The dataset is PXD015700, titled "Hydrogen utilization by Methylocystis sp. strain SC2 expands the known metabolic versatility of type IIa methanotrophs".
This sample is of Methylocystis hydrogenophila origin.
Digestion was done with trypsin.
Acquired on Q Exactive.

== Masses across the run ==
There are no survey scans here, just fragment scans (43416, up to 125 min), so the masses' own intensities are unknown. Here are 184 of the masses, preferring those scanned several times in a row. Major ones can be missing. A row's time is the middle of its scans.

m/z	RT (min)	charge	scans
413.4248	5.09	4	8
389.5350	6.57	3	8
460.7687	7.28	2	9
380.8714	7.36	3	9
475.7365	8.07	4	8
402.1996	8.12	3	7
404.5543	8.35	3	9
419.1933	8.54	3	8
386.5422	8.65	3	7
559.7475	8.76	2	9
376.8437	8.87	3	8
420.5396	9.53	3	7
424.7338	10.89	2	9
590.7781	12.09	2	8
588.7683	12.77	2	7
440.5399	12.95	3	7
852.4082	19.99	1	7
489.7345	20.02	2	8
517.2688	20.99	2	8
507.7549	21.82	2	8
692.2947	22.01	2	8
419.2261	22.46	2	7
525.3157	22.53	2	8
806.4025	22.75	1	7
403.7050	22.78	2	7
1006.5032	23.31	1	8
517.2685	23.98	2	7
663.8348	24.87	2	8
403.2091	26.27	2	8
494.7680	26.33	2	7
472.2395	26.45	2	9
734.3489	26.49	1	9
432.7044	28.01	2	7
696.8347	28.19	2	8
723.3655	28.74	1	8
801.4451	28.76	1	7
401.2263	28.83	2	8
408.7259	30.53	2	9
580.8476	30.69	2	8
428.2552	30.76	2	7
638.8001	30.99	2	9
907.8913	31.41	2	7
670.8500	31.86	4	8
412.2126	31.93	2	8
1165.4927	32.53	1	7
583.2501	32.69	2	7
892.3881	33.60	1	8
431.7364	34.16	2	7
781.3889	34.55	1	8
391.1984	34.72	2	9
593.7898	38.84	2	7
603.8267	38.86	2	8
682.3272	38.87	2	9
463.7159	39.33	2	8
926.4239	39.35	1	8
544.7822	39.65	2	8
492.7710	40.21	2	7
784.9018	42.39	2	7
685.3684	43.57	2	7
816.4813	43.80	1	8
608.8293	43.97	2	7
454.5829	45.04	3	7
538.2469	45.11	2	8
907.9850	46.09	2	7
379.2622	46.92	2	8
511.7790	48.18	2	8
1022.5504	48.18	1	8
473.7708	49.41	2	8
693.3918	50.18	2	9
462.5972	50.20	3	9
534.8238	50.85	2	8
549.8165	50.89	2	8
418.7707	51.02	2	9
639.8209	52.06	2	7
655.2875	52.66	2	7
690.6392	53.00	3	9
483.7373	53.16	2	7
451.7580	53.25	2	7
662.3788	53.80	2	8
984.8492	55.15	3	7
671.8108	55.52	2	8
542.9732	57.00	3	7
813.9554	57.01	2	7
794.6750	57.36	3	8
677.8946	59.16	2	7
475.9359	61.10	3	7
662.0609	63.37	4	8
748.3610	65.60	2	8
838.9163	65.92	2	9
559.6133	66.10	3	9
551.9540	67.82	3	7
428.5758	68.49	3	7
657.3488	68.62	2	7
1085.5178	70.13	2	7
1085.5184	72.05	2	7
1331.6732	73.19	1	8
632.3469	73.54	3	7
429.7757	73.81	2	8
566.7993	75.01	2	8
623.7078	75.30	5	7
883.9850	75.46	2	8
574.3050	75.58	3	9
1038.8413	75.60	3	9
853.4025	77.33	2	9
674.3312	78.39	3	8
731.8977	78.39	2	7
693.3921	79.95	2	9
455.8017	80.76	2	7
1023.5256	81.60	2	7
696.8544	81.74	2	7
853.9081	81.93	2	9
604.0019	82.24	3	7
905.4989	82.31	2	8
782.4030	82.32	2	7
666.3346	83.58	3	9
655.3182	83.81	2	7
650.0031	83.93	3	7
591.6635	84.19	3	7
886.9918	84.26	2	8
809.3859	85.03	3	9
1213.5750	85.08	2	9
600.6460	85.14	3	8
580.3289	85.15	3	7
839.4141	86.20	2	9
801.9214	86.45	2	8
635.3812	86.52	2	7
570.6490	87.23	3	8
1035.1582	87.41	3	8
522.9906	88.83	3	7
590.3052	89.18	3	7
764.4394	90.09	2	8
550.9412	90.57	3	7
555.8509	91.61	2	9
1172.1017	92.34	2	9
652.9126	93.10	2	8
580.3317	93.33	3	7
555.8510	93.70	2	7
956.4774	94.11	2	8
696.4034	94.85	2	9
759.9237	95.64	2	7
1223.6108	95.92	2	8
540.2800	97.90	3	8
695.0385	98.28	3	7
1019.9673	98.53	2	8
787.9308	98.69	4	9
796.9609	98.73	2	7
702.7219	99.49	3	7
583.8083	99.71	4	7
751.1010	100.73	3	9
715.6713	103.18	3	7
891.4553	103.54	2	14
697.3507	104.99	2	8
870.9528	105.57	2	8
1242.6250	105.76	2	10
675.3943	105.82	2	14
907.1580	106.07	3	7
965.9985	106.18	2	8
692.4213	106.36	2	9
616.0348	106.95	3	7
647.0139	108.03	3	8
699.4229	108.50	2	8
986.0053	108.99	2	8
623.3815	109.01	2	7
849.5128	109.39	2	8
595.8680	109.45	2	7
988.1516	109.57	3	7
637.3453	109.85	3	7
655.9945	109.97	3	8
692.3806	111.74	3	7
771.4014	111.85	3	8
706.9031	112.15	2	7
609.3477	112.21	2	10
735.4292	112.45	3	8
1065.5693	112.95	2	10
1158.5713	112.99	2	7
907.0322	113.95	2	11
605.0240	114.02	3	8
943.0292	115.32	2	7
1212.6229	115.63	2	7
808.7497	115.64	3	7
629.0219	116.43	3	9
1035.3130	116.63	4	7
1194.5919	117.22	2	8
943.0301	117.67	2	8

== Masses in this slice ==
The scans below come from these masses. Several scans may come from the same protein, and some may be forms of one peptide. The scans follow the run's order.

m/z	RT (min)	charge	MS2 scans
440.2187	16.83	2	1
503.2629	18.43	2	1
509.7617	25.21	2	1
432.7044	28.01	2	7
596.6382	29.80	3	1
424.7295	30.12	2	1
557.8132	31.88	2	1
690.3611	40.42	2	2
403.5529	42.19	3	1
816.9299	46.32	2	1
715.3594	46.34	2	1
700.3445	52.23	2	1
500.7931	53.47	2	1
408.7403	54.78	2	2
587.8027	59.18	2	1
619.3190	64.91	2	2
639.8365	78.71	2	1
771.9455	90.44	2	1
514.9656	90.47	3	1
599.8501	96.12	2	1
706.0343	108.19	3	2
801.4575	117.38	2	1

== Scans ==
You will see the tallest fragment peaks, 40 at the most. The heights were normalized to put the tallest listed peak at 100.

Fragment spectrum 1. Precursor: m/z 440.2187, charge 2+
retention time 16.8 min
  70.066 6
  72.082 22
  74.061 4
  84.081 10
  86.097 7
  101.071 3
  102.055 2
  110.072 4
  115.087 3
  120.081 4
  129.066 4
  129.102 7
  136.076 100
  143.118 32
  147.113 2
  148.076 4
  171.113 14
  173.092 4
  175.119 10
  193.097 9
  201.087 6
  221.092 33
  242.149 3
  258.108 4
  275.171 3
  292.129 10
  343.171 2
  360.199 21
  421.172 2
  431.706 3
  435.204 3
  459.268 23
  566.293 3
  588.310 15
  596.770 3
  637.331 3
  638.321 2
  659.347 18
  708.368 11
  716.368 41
Peptide: YGAEVGQR, very high
Annotated peaks: immonium V at 72.082 | immonium Q at 101.071 | immonium E at 102.055 | int GA at 129.066 | immonium Y at 136.076 | int AE-CO at 173.092 | y1 at 175.119 | a2 at 193.097 | int AE at 201.087 | b2 at 221.092 | int GAE at 258.108 | b3 at 292.129 | y3-NH3 at 343.171 | y3 at 360.199 | b4 at 421.172 | parent-NH3^2 at 431.706 | y4 at 459.268 | y5 at 588.310 | y6 at 659.347 | y7 at 716.368
Further peaks fit a co-eluting peptide: AVAAYQGAK [z=2] - y1 at 147.113 | b2 at 171.113 | b3 at 242.149 | y3 at 275.171 | y5 at 566.293 | y6 at 637.331 | y7 at 708.368

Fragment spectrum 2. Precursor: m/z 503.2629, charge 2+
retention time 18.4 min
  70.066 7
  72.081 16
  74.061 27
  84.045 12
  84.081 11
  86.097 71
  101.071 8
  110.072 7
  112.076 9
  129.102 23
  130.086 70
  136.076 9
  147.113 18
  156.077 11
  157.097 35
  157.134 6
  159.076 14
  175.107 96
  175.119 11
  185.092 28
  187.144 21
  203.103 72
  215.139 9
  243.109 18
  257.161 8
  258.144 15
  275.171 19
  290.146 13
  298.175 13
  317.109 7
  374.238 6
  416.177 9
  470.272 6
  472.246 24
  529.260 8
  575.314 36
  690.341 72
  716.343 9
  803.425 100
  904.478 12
Peptide: TTLDSNVQK, very high
Annotated peaks: immonium V at 72.081 | a1 at 74.061 | immonium Q-NH3 at 84.045 | immonium K-NH3 at 84.081 | immonium L/I at 86.097 | immonium Q at 101.071 | y1-H2O at 129.102 | y1-NH3 at 130.086 | y1 at 147.113 | a2 at 175.107 | b2-H2O at 185.092 | int TL-CO at 187.144 | b2 at 203.103 | int TL at 215.139 | y2-H2O at 257.161 | y2-NH3 at 258.144 | y2 at 275.171 | b3-H2O at 298.175 | int DSN at 317.109 | y3 at 374.238 | int DSNV at 416.177 | y4-H2O at 470.272 | y5 at 575.314 | y6 at 690.341 | y7 at 803.425 | y8 at 904.478

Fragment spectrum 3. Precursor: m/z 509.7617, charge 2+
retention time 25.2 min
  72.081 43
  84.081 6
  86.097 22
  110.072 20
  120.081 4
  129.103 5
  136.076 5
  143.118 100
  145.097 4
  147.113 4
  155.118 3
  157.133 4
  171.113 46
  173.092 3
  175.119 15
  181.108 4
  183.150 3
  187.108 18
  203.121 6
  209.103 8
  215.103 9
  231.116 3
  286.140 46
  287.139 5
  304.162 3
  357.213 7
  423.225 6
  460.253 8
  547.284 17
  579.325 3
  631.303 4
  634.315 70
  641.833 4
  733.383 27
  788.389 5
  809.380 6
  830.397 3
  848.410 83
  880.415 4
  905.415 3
Peptide: AVDVSSGVER, very high
Annotated peaks: immonium V at 72.081 | a2 at 143.118 | b2 at 171.113 | y1 at 175.119 | int VS at 187.108 | int VD at 215.103 | b3 at 286.140 | y2 at 304.162 | y4 at 460.253 | y5 at 547.284 | y6 at 634.315 | y7 at 733.383 | y8-H2O at 830.397 | y8 at 848.410

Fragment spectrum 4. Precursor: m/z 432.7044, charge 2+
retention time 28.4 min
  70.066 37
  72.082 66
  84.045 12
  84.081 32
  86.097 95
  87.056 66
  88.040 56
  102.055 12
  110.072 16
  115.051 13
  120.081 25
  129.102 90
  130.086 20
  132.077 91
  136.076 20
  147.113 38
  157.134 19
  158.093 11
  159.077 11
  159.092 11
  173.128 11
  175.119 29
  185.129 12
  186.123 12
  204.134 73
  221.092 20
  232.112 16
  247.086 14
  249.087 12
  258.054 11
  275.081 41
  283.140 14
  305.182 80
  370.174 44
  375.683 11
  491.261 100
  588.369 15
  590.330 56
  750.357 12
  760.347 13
Peptide: none found

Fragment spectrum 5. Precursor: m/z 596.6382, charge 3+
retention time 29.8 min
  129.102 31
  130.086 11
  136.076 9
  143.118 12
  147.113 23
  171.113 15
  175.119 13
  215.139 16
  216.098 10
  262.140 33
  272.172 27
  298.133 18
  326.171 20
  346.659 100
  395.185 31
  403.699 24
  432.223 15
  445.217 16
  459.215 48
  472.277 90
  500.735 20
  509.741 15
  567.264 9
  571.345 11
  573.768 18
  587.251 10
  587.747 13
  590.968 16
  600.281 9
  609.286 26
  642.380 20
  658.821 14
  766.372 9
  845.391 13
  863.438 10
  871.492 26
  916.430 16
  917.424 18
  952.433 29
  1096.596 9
Peptide: HDRDAPPQTQAVPLDK, very high
Annotated peaks: y1-H2O at 129.102 | y1-NH3 at 130.086 | int AV-CO at 143.118 | y1 at 147.113 | int AV at 171.113 | y2 at 262.140 | b5^2 at 298.133 | int PLD at 326.171 | b6^2 at 346.659 | b7^2 at 395.185 | b8^2 at 459.215 | y4 at 472.277 | b9-H2O^2 at 500.735 | b9^2 at 509.741 | y5 at 571.345 | b10^2 at 573.768 | parent-NH3^3 at 590.968 | b11-H2O^2 at 600.281 | b11^2 at 609.286 | y6 at 642.380 | b12^2 at 658.821 | y8 at 871.492 | b8 at 917.424 | y10 at 1096.596

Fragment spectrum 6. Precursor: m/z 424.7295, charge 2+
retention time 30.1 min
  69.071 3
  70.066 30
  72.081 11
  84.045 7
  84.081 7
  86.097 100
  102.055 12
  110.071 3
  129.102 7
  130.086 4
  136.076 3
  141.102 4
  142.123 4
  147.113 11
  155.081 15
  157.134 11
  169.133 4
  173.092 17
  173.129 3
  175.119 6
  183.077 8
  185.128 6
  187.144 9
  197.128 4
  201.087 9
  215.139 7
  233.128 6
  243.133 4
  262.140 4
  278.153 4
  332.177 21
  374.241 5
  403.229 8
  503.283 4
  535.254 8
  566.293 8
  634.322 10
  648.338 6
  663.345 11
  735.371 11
Peptide: ITVQEMK, high
Annotated peaks: immonium V at 72.081 | immonium E-H2O at 84.045 | immonium K-NH3 at 84.081 | immonium L/I at 86.097 | immonium E at 102.055 | y1-H2O at 129.102 | y1-NH3 at 130.086 | y1 at 147.113 | a2 at 187.144 | b2-H2O at 197.128 | b2 at 215.139 | y2 at 278.153 | y4 at 535.254 | y5 at 634.322 | y6 at 735.371

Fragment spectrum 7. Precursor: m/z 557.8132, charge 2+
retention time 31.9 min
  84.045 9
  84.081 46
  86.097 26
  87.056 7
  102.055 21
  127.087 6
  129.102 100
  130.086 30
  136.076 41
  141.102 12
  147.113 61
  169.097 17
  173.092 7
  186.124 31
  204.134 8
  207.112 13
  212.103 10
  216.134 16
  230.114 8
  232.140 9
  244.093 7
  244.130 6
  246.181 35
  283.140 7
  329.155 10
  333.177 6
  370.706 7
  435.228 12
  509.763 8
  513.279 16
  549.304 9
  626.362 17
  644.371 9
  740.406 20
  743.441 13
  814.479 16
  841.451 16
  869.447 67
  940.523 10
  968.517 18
Peptide: GATAAVNANVVK, very high
Annotated peaks: immonium K-NH3 at 84.081 | immonium N at 87.056 | y1-H2O at 129.102 | y1-NH3 at 130.086 | y1 at 147.113 | b3-H2O at 212.103 | b3 at 230.114 | int ATA at 244.130 | y2 at 246.181 | b4-H2O at 283.140 | parent-NH3^2 at 549.304 | y6 at 644.371 | y7 at 743.441 | y8 at 814.479 | a10 at 841.451 | b10 at 869.447 | a11 at 940.523 | b11 at 968.517

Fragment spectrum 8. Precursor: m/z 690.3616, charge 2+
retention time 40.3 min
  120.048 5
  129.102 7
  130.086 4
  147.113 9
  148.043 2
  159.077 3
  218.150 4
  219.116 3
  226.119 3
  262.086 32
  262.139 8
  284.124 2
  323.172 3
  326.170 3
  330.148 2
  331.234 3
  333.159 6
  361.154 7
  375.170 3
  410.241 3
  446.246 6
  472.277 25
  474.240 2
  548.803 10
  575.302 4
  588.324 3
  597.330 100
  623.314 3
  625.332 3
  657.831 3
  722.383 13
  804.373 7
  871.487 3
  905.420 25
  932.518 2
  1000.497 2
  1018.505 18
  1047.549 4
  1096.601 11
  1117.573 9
Against scan 5, the neutral mass is about 408.18 Da lighter. The peaks in common include scan 5's y1, y2, y4, y8 and y10.
Peptide: DAPPQTQAVPLDK, very high
Annotated peaks: y1-H2O at 129.102 | y1-NH3 at 130.086 | y1 at 147.113 | a2 at 159.077 | int PQ at 226.119 | y2 at 262.139 | b3 at 284.124 | int PPQ at 323.172 | int PLD at 326.170 | y4 at 472.277 | y10^2 at 548.803 | y11-H2O^2 at 588.324 | y11^2 at 597.330 | int PPQTQA at 623.314 | int PQTQAV at 625.332 | y8 at 871.487 | y10 at 1096.601
Further peaks fit a co-eluting peptide: GGM[Oxidation]VLTNDEDIAK [z=2] - y2 at 218.150 | b3 at 262.086 | y3 at 331.234 | b4 at 361.154 | b5 at 474.240 | y5 at 575.302 | y7 at 804.373 | y8 at 905.420 | y9 at 1018.505 | y10 at 1117.573

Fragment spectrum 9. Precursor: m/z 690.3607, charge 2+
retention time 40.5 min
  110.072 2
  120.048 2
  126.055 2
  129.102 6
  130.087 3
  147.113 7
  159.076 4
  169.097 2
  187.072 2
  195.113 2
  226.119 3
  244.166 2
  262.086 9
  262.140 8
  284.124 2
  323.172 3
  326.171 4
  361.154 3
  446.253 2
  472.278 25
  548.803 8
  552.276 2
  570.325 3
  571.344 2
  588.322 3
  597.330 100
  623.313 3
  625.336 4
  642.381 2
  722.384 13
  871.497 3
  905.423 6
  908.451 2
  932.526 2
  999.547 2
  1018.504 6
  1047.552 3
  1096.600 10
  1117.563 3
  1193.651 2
The same precursor as scan 8 and at about the same time. Shared peaks include that scan's b3, y1, y2, y4, y10, y10^2 and y11^2.
Peptide: DAPPQTQAVPLDK, very high
Annotated peaks: y1-H2O at 129.102 | y1-NH3 at 130.087 | y1 at 147.113 | a2 at 159.076 | int AP at 169.097 | b2 at 187.072 | int PP at 195.113 | int PQ at 226.119 | y2 at 262.140 | b3 at 284.124 | int PPQ at 323.172 | int PLD at 326.171 | y4 at 472.278 | y10^2 at 548.803 | int PPQTQ at 552.276 | y5 at 571.344 | y11-H2O^2 at 588.322 | y11^2 at 597.330 | int PPQTQA at 623.313 | y6 at 642.381 | b9 at 908.451 | y9 at 999.547 | y10 at 1096.600 | y11 at 1193.651
Further peaks fit a co-eluting peptide: GGM[Oxidation]VLTNDEDIAK [z=2] - b3 at 262.086 | b4 at 361.154 | y8 at 905.423 | y9 at 1018.504

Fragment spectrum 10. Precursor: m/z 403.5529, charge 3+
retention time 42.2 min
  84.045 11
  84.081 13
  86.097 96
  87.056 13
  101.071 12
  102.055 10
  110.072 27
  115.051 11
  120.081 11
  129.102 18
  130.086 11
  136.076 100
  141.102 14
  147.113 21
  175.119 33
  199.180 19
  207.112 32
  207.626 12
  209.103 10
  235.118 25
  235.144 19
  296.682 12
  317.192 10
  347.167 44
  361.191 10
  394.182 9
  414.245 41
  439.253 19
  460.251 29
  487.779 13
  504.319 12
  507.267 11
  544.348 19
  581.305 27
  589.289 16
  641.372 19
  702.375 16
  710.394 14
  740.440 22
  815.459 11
Peptide: YAPHVNLPAAR, high
Annotated peaks: immonium L/I at 86.097 | immonium N at 87.056 | immonium H at 110.072 | immonium Y at 136.076 | y1 at 175.119 | a2 at 207.112 | y4^2 at 207.626 | int PH at 235.118 | y3 at 317.192 | y4 at 414.245 | y8^2 at 439.253 | y9^2 at 487.779 | y6 at 641.372 | y7 at 740.440

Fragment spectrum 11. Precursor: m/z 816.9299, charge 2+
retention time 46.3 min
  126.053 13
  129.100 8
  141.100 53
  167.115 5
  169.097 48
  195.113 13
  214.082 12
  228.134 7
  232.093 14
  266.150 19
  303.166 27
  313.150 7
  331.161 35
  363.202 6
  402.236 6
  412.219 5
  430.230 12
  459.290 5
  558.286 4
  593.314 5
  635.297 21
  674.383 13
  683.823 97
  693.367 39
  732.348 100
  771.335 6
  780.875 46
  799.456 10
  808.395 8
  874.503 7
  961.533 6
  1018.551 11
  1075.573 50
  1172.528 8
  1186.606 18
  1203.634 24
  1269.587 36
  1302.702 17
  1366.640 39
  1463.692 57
Peptide: SSGVVQGGSSISQQLAK, very high
Annotated peaks: b3-H2O at 214.082 | b3 at 232.093 | a4 at 303.166 | b4-H2O at 313.150 | b4 at 331.161 | a5 at 402.236 | b5-H2O at 412.219 | b5 at 430.230 | y4 at 459.290 | b6 at 558.286 | y12-H2O^2 at 593.314 | y6 at 674.383 | y8 at 874.503 | y9 at 961.533 | y10 at 1018.551 | y11 at 1075.573 | y12-NH3 at 1186.606 | y12 at 1203.634 | y13 at 1302.702
Further peaks fit a co-eluting peptide: APPPPGGSYDGVQSFR [z=2] - b2 at 169.097 | b3 at 266.150 | b4 at 363.202 | y6 at 693.367 | y7 at 808.395 | y11 at 1172.528 | y12 at 1269.587 | y13 at 1366.640 | y14 at 1463.692

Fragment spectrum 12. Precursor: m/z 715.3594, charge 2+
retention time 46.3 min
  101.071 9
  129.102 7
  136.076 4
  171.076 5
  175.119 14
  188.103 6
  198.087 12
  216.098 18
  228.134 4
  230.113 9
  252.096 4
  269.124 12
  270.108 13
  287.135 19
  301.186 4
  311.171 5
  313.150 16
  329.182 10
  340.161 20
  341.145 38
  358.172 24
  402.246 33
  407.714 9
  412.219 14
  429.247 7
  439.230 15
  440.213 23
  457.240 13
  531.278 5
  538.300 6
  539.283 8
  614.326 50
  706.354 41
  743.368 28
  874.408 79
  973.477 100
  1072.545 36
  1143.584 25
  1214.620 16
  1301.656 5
Peptide: QSAAVVMEPDGAVR, very high
Annotated peaks: a1 at 101.071 | y1 at 175.119 | a2 at 188.103 | b2-H2O at 198.087 | b2 at 216.098 | int GAV at 228.134 | int SAA at 230.113 | b3-H2O at 269.124 | b3-NH3 at 270.108 | b3 at 287.135 | int SAAV at 329.182 | b4-H2O at 340.161 | b4-NH3 at 341.145 | b4 at 358.172 | y4 at 402.246 | a5 at 429.247 | b5-H2O at 439.230 | b5-NH3 at 440.213 | b5 at 457.240 | b6-H2O at 538.300 | b6-NH3 at 539.283 | y6 at 614.326 | parent-H2O^2 at 706.354 | y7 at 743.368 | y8 at 874.408 | y9 at 973.477 | y10 at 1072.545 | y11 at 1143.584 | y12 at 1214.620 | y13 at 1301.656

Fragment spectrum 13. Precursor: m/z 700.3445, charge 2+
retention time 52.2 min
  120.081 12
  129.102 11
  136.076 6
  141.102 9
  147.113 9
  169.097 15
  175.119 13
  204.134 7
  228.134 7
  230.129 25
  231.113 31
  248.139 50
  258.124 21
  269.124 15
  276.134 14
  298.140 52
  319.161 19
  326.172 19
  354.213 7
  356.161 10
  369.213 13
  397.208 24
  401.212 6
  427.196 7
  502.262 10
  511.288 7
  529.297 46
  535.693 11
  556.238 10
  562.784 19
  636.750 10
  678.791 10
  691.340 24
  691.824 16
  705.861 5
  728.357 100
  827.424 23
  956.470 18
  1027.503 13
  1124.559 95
Peptide: QFPAEVPETPER, very high
Annotated peaks: immonium F at 120.081 | int PA-CO at 141.102 | int PA at 169.097 | y1 at 175.119 | a2 at 248.139 | b2-H2O at 258.124 | b2 at 276.134 | int PAE at 298.140 | int EVP at 326.172 | b3-NH3 at 356.161 | int PAEV at 397.208 | y3 at 401.212 | b4-NH3 at 427.196 | y4 at 502.262 | b5-NH3 at 556.238 | y10^2 at 562.784 | parent-H2O^2 at 691.340 | y6 at 728.357 | y7 at 827.424 | y8 at 956.470 | y9 at 1027.503 | y10 at 1124.559

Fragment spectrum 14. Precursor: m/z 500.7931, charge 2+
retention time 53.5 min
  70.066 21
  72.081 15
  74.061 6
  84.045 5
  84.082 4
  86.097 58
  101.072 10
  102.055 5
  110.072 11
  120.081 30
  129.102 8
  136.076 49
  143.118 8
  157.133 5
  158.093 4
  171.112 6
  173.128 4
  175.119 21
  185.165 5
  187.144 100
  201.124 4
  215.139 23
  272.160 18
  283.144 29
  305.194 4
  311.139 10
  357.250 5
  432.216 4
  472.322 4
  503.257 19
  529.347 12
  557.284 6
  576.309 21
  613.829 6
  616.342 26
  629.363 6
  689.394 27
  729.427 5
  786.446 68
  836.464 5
Peptide: no peptide assigned

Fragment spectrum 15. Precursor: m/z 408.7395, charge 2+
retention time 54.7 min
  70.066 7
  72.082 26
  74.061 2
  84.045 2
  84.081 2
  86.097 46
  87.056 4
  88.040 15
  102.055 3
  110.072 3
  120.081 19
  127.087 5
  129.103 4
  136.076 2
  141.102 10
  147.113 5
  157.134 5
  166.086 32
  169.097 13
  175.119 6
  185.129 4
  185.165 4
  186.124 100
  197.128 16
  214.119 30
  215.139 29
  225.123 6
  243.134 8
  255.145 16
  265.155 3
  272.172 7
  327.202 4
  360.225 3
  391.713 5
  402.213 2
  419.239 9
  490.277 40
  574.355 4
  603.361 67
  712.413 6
Peptide: NVIAFPR, very high
Annotated peaks: immonium P at 70.066 | immonium V at 72.082 | immonium L/I at 86.097 | a1 at 87.056 | immonium F at 120.081 | int IA-CO at 157.134 | y1 at 175.119 | int IA at 185.129 | a2 at 186.124 | b2 at 214.119 | y2-NH3 at 255.145 | y2 at 272.172 | b3 at 327.202 | y3-NH3 at 402.213 | y3 at 419.239 | y4 at 490.277 | y5 at 603.361

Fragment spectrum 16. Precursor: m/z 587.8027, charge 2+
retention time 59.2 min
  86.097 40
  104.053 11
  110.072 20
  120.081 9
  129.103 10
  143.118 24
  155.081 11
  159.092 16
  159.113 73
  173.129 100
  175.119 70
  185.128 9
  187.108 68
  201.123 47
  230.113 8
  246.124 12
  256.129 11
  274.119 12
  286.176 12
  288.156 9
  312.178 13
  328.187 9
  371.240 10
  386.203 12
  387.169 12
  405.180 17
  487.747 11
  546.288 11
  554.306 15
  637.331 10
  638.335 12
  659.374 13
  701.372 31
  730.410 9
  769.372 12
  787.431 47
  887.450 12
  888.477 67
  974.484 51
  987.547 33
Peptide: TVSWFIEHR, very high
Annotated peaks: immonium L/I at 86.097 | immonium H at 110.072 | immonium F at 120.081 | immonium W at 159.092 | int VS-CO at 159.113 | a2 at 173.129 | y1 at 175.119 | int VS at 187.108 | b2 at 201.123 | int SW-CO at 246.124 | int SW at 274.119 | b3 at 288.156 | y2 at 312.178 | y7^2 at 487.747 | y4 at 554.306 | y5 at 701.372 | y6 at 887.450 | y7 at 974.484

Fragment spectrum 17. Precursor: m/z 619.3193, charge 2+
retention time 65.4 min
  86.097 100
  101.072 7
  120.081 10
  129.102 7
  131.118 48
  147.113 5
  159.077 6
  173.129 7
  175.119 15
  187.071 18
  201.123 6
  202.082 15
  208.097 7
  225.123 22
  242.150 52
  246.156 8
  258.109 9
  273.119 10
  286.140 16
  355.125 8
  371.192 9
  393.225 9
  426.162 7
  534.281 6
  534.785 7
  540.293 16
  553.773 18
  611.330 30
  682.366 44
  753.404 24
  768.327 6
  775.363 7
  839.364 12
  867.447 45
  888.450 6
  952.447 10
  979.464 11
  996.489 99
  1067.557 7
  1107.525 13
Peptide: LQENAAAFFAR, very high
Annotated peaks: immonium L/I at 86.097 | immonium Q at 101.072 | immonium F at 120.081 | y1 at 175.119 | b2-NH3 at 225.123 | b2 at 242.150 | y2 at 246.156 | int QE at 258.109 | b3 at 371.192 | y3 at 393.225 | y4 at 540.293 | y10-H2O^2 at 553.773 | y5 at 611.330 | y6 at 682.366 | y7 at 753.404 | y8 at 867.447 | y9-NH3 at 979.464 | y9 at 996.489 | y10-NH3 at 1107.525

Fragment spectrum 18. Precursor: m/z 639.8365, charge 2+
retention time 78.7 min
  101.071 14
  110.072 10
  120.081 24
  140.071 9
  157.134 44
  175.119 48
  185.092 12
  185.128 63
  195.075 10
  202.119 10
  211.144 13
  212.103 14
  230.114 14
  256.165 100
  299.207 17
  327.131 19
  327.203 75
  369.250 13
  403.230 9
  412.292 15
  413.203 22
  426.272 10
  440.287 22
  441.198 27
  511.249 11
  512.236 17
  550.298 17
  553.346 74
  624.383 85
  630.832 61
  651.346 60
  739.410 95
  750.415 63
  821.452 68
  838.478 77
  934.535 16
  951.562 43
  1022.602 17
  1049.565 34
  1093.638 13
Peptide: QTDLAVTFLDR, very high
Annotated peaks: a1 at 101.071 | immonium F at 120.081 | y1 at 175.119 | a2 at 202.119 | b2-H2O at 212.103 | b2 at 230.114 | b3-H2O at 327.131 | y3 at 403.230 | b4-NH3 at 441.198 | b5-H2O at 511.249 | b5-NH3 at 512.236 | y4 at 550.298 | parent-H2O^2 at 630.832 | y5 at 651.346 | y6 at 750.415 | y7 at 821.452 | y8 at 934.535 | y9 at 1049.565

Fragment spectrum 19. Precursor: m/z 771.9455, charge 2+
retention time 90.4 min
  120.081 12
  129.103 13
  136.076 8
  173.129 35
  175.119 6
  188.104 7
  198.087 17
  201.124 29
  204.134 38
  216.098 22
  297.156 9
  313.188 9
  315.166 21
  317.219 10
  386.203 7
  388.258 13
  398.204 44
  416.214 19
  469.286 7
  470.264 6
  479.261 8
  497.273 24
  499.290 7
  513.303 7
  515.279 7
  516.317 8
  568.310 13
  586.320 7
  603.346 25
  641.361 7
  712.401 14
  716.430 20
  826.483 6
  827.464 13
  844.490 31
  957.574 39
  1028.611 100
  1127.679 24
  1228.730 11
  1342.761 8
Peptide: SLNTVAIQLSQAIGK, very high
Annotated peaks: y1-H2O at 129.103 | a2 at 173.129 | int NT-CO at 188.104 | int NT-H2O at 198.087 | b2 at 201.124 | y2 at 204.134 | int NT at 216.098 | b3-H2O at 297.156 | int AIQ at 313.188 | b3 at 315.166 | y3 at 317.219 | int NTVA at 386.203 | y4 at 388.258 | b4-H2O at 398.204 | b4 at 416.214 | b5-H2O at 497.273 | y5-NH3 at 499.290 | b5 at 515.279 | y5 at 516.317 | b6-H2O at 568.310 | b6 at 586.320 | y6 at 603.346 | y7 at 716.430 | y8-H2O at 826.483 | b8 at 827.464 | y8 at 844.490 | y9 at 957.574 | y10 at 1028.611 | y11 at 1127.679 | y12 at 1228.730 | y13 at 1342.761

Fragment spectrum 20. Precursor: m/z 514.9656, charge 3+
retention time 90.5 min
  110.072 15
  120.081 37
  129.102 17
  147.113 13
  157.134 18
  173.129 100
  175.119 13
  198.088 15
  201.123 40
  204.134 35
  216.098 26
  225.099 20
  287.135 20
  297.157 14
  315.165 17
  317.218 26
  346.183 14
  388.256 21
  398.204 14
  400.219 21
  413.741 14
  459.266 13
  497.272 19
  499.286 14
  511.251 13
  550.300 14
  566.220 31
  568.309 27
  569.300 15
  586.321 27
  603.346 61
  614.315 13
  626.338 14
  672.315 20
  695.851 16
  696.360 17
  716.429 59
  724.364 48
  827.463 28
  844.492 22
Same neutral mass as scan 19, at another charge and at about the same time. The peaks in common include that scan's b6, b8, y2, y3, y4, y6, y7 and y8.
Peptide: SLNTVAIQLSQAIGK, very high
Annotated peaks: y1-H2O at 129.102 | y1 at 147.113 | a2 at 173.129 | int NT-H2O at 198.088 | b2 at 201.123 | y2 at 204.134 | int NT at 216.098 | int SQA at 287.135 | b3-H2O at 297.157 | b3 at 315.165 | y3 at 317.218 | y4 at 388.256 | b4-H2O at 398.204 | int LSQA at 400.219 | y8-H2O^2 at 413.741 | b5-H2O at 497.272 | y5-NH3 at 499.286 | b6-H2O at 568.309 | b6 at 586.321 | y6 at 603.346 | y7 at 716.429 | b8 at 827.463 | y8 at 844.492

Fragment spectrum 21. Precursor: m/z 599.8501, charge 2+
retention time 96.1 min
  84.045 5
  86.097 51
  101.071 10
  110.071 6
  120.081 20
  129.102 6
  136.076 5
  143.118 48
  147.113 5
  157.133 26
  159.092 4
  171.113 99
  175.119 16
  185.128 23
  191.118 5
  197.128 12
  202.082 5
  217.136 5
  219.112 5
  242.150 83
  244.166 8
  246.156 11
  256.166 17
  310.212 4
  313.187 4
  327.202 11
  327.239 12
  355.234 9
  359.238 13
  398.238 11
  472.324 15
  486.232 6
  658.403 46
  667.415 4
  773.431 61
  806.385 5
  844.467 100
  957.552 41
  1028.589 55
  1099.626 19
Peptide: VAALADWLIAR, very high
Annotated peaks: immonium L/I at 86.097 | a2 at 143.118 | int AL-CO at 157.133 | immonium W at 159.092 | b2 at 171.113 | y1 at 175.119 | int AL at 185.128 | b3 at 242.150 | y2 at 246.156 | int AAL at 256.166 | int AALA at 327.202 | a4 at 327.239 | b4 at 355.234 | y3 at 359.238 | y4 at 472.324 | int LADW at 486.232 | y5 at 658.403 | y6 at 773.431 | y7 at 844.467 | y8 at 957.552 | y9 at 1028.589 | y10 at 1099.626

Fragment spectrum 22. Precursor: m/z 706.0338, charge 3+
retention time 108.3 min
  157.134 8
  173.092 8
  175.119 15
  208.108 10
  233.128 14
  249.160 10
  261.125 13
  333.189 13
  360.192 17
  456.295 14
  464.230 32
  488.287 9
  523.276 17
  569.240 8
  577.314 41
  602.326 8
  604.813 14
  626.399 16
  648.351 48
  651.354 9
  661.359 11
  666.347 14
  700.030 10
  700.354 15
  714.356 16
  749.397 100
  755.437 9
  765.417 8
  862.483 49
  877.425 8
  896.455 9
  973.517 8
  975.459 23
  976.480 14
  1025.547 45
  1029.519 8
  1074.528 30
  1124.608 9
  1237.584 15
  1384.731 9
Peptide: QPGSSFKPYVYLTALMTGR, very high
Annotated peaks: int TA at 173.092 | y1 at 175.119 | b2-H2O at 208.108 | int PY-CO at 233.128 | int PY at 261.125 | y3 at 333.189 | int PYV at 360.192 | y4 at 464.230 | int KPYV at 488.287 | y5 at 577.314 | y6 at 648.351 | parent-H2O^3 at 700.030 | parent-NH3^3 at 700.354 | b7-H2O at 714.356 | y7 at 749.397 | y8 at 862.483 | b9-NH3 at 975.459 | y9 at 1025.547 | b10-NH3 at 1074.528 | y10 at 1124.608 | b11-NH3 at 1237.584 | y12 at 1384.731
Further peaks fit a co-eluting peptide: VAPPLTELSYASMEGLPLAR [z=3] - y4 at 456.295 | y6 at 626.399 | y7 at 755.437 | y9 at 973.517

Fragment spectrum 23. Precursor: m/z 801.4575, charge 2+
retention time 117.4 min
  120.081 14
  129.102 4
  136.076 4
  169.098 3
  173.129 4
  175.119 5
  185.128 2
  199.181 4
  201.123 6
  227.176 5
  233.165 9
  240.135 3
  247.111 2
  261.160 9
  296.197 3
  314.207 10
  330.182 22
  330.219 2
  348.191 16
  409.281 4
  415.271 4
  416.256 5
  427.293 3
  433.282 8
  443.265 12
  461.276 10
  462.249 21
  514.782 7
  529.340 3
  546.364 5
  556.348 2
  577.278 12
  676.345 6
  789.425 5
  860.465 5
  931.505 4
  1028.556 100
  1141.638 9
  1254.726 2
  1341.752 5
Peptide: LFSLLPAALVDGVMR, very high
Annotated peaks: immonium F at 120.081 | int PA at 169.098 | int SL-CO at 173.129 | y1 at 175.119 | int AL at 185.128 | int LL-CO at 199.181 | int SL at 201.123 | int LL at 227.176 | a2 at 233.165 | int PAA at 240.135 | b2 at 261.160 | int SLL-H2O at 296.197 | int SLL at 314.207 | b3-H2O at 330.182 | b3 at 348.191 | a4 at 433.282 | b4-H2O at 443.265 | b4 at 461.276 | y4 at 462.249 | y10^2 at 514.782 | b5-H2O at 556.348 | y5 at 577.278 | y6 at 676.345 | y7 at 789.425 | y8 at 860.465 | y9 at 931.505 | y10 at 1028.556 | y11 at 1141.638 | y12 at 1254.726 | y13 at 1341.752

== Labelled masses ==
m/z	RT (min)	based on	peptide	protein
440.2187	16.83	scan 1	YGAEVGQR	PBP1A family penicillin-binding protein (A0A3G8M1D8)
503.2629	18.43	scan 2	TTLDSNVQK	PBP1A family penicillin-binding protein (A0A3G8M1D8)
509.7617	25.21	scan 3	AVDVSSGVER	trpF
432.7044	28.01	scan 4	no label	-
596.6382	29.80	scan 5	HDRDAPPQTQAVPLDK	PBP1A family penicillin-binding protein (A0A3G8M1D8)
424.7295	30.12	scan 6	ITVQEMK	EexN family lipoprotein (A0A9W6GZV0)
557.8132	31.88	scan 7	GATAAVNANVVK	PBP1A family penicillin-binding protein (A0A3G8M1D8)
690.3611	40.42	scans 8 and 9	DAPPQTQAVPLDK	PBP1A family penicillin-binding protein (A0A3G8M1D8)
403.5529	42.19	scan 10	YAPHVNLPAAR	PBP1A family penicillin-binding protein (A0A3G8M1D8)
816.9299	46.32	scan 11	SSGVVQGGSSISQQLAK	PBP1A family penicillin-binding protein (A0A3G8M1D8)
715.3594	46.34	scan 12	QSAAVVMEPDGAVR	PBP1A family penicillin-binding protein (A0A3G8M1D8)
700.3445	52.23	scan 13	QFPAEVPETPER	SDR family oxidoreductase (A0A3G8M723)
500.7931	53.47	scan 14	no label	-
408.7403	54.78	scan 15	NVIAFPR	SDR family oxidoreductase (A0A3G8M723)
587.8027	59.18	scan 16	TVSWFIEHR	EexN family lipoprotein (A0A9W6GZV0)
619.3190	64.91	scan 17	LQENAAAFFAR	ATP phosphoribosyltransferase (A0A3G8MCN2)
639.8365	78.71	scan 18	QTDLAVTFLDR	PBP1A family penicillin-binding protein (A0A3G8M1D8)
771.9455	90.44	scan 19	SLNTVAIQLSQAIGK	PBP1A family penicillin-binding protein (A0A3G8M1D8)
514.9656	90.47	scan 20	SLNTVAIQLSQAIGK	PBP1A family penicillin-binding protein (A0A3G8M1D8)
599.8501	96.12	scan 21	VAALADWLIAR	ATP phosphoribosyltransferase (A0A3G8MCN2)
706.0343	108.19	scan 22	QPGSSFKPYVYLTALMTGR	PBP1A family penicillin-binding protein (A0A3G8M1D8)
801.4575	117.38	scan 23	LFSLLPAALVDGVMR	SDR family oxidoreductase (A0A3G8M723)

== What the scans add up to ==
- Scans 1, 2, 5, 7, 8, 9, 10, 11, 12, 18, 19, 20 and 22: 11 peptides of PBP1A family penicillin-binding protein (EHO51_01370, A0A3G8M1D8, Methylocystis rosea). These scans cover residues 96-114, 164-180, 262-272, 342-350, 371-384, 406-424, 463-477, 551-566 and 668-679 of its 744 residues.
- Scans 6 and 16: 2 peptides of EexN family lipoprotein (LMG27198_50240, A0A9W6GZV0, Methylocystis echinoides). These scans cover residues 44-52 and 85-91 of its 95 residues.
- Scans 13, 15 and 23: 3 peptides of SDR family oxidoreductase (EHO51_09755, A0A3G8M723, Methylocystis rosea). These scans cover residues 243-249 and 257-283 of its 286 residues.
- Scans 17 and 21: 2 peptides of ATP phosphoribosyltransferase (EHO51_09630, A0A3G8MCN2, Methylocystis rosea). These scans cover residues 17-27 and 284-294 of its 323 residues.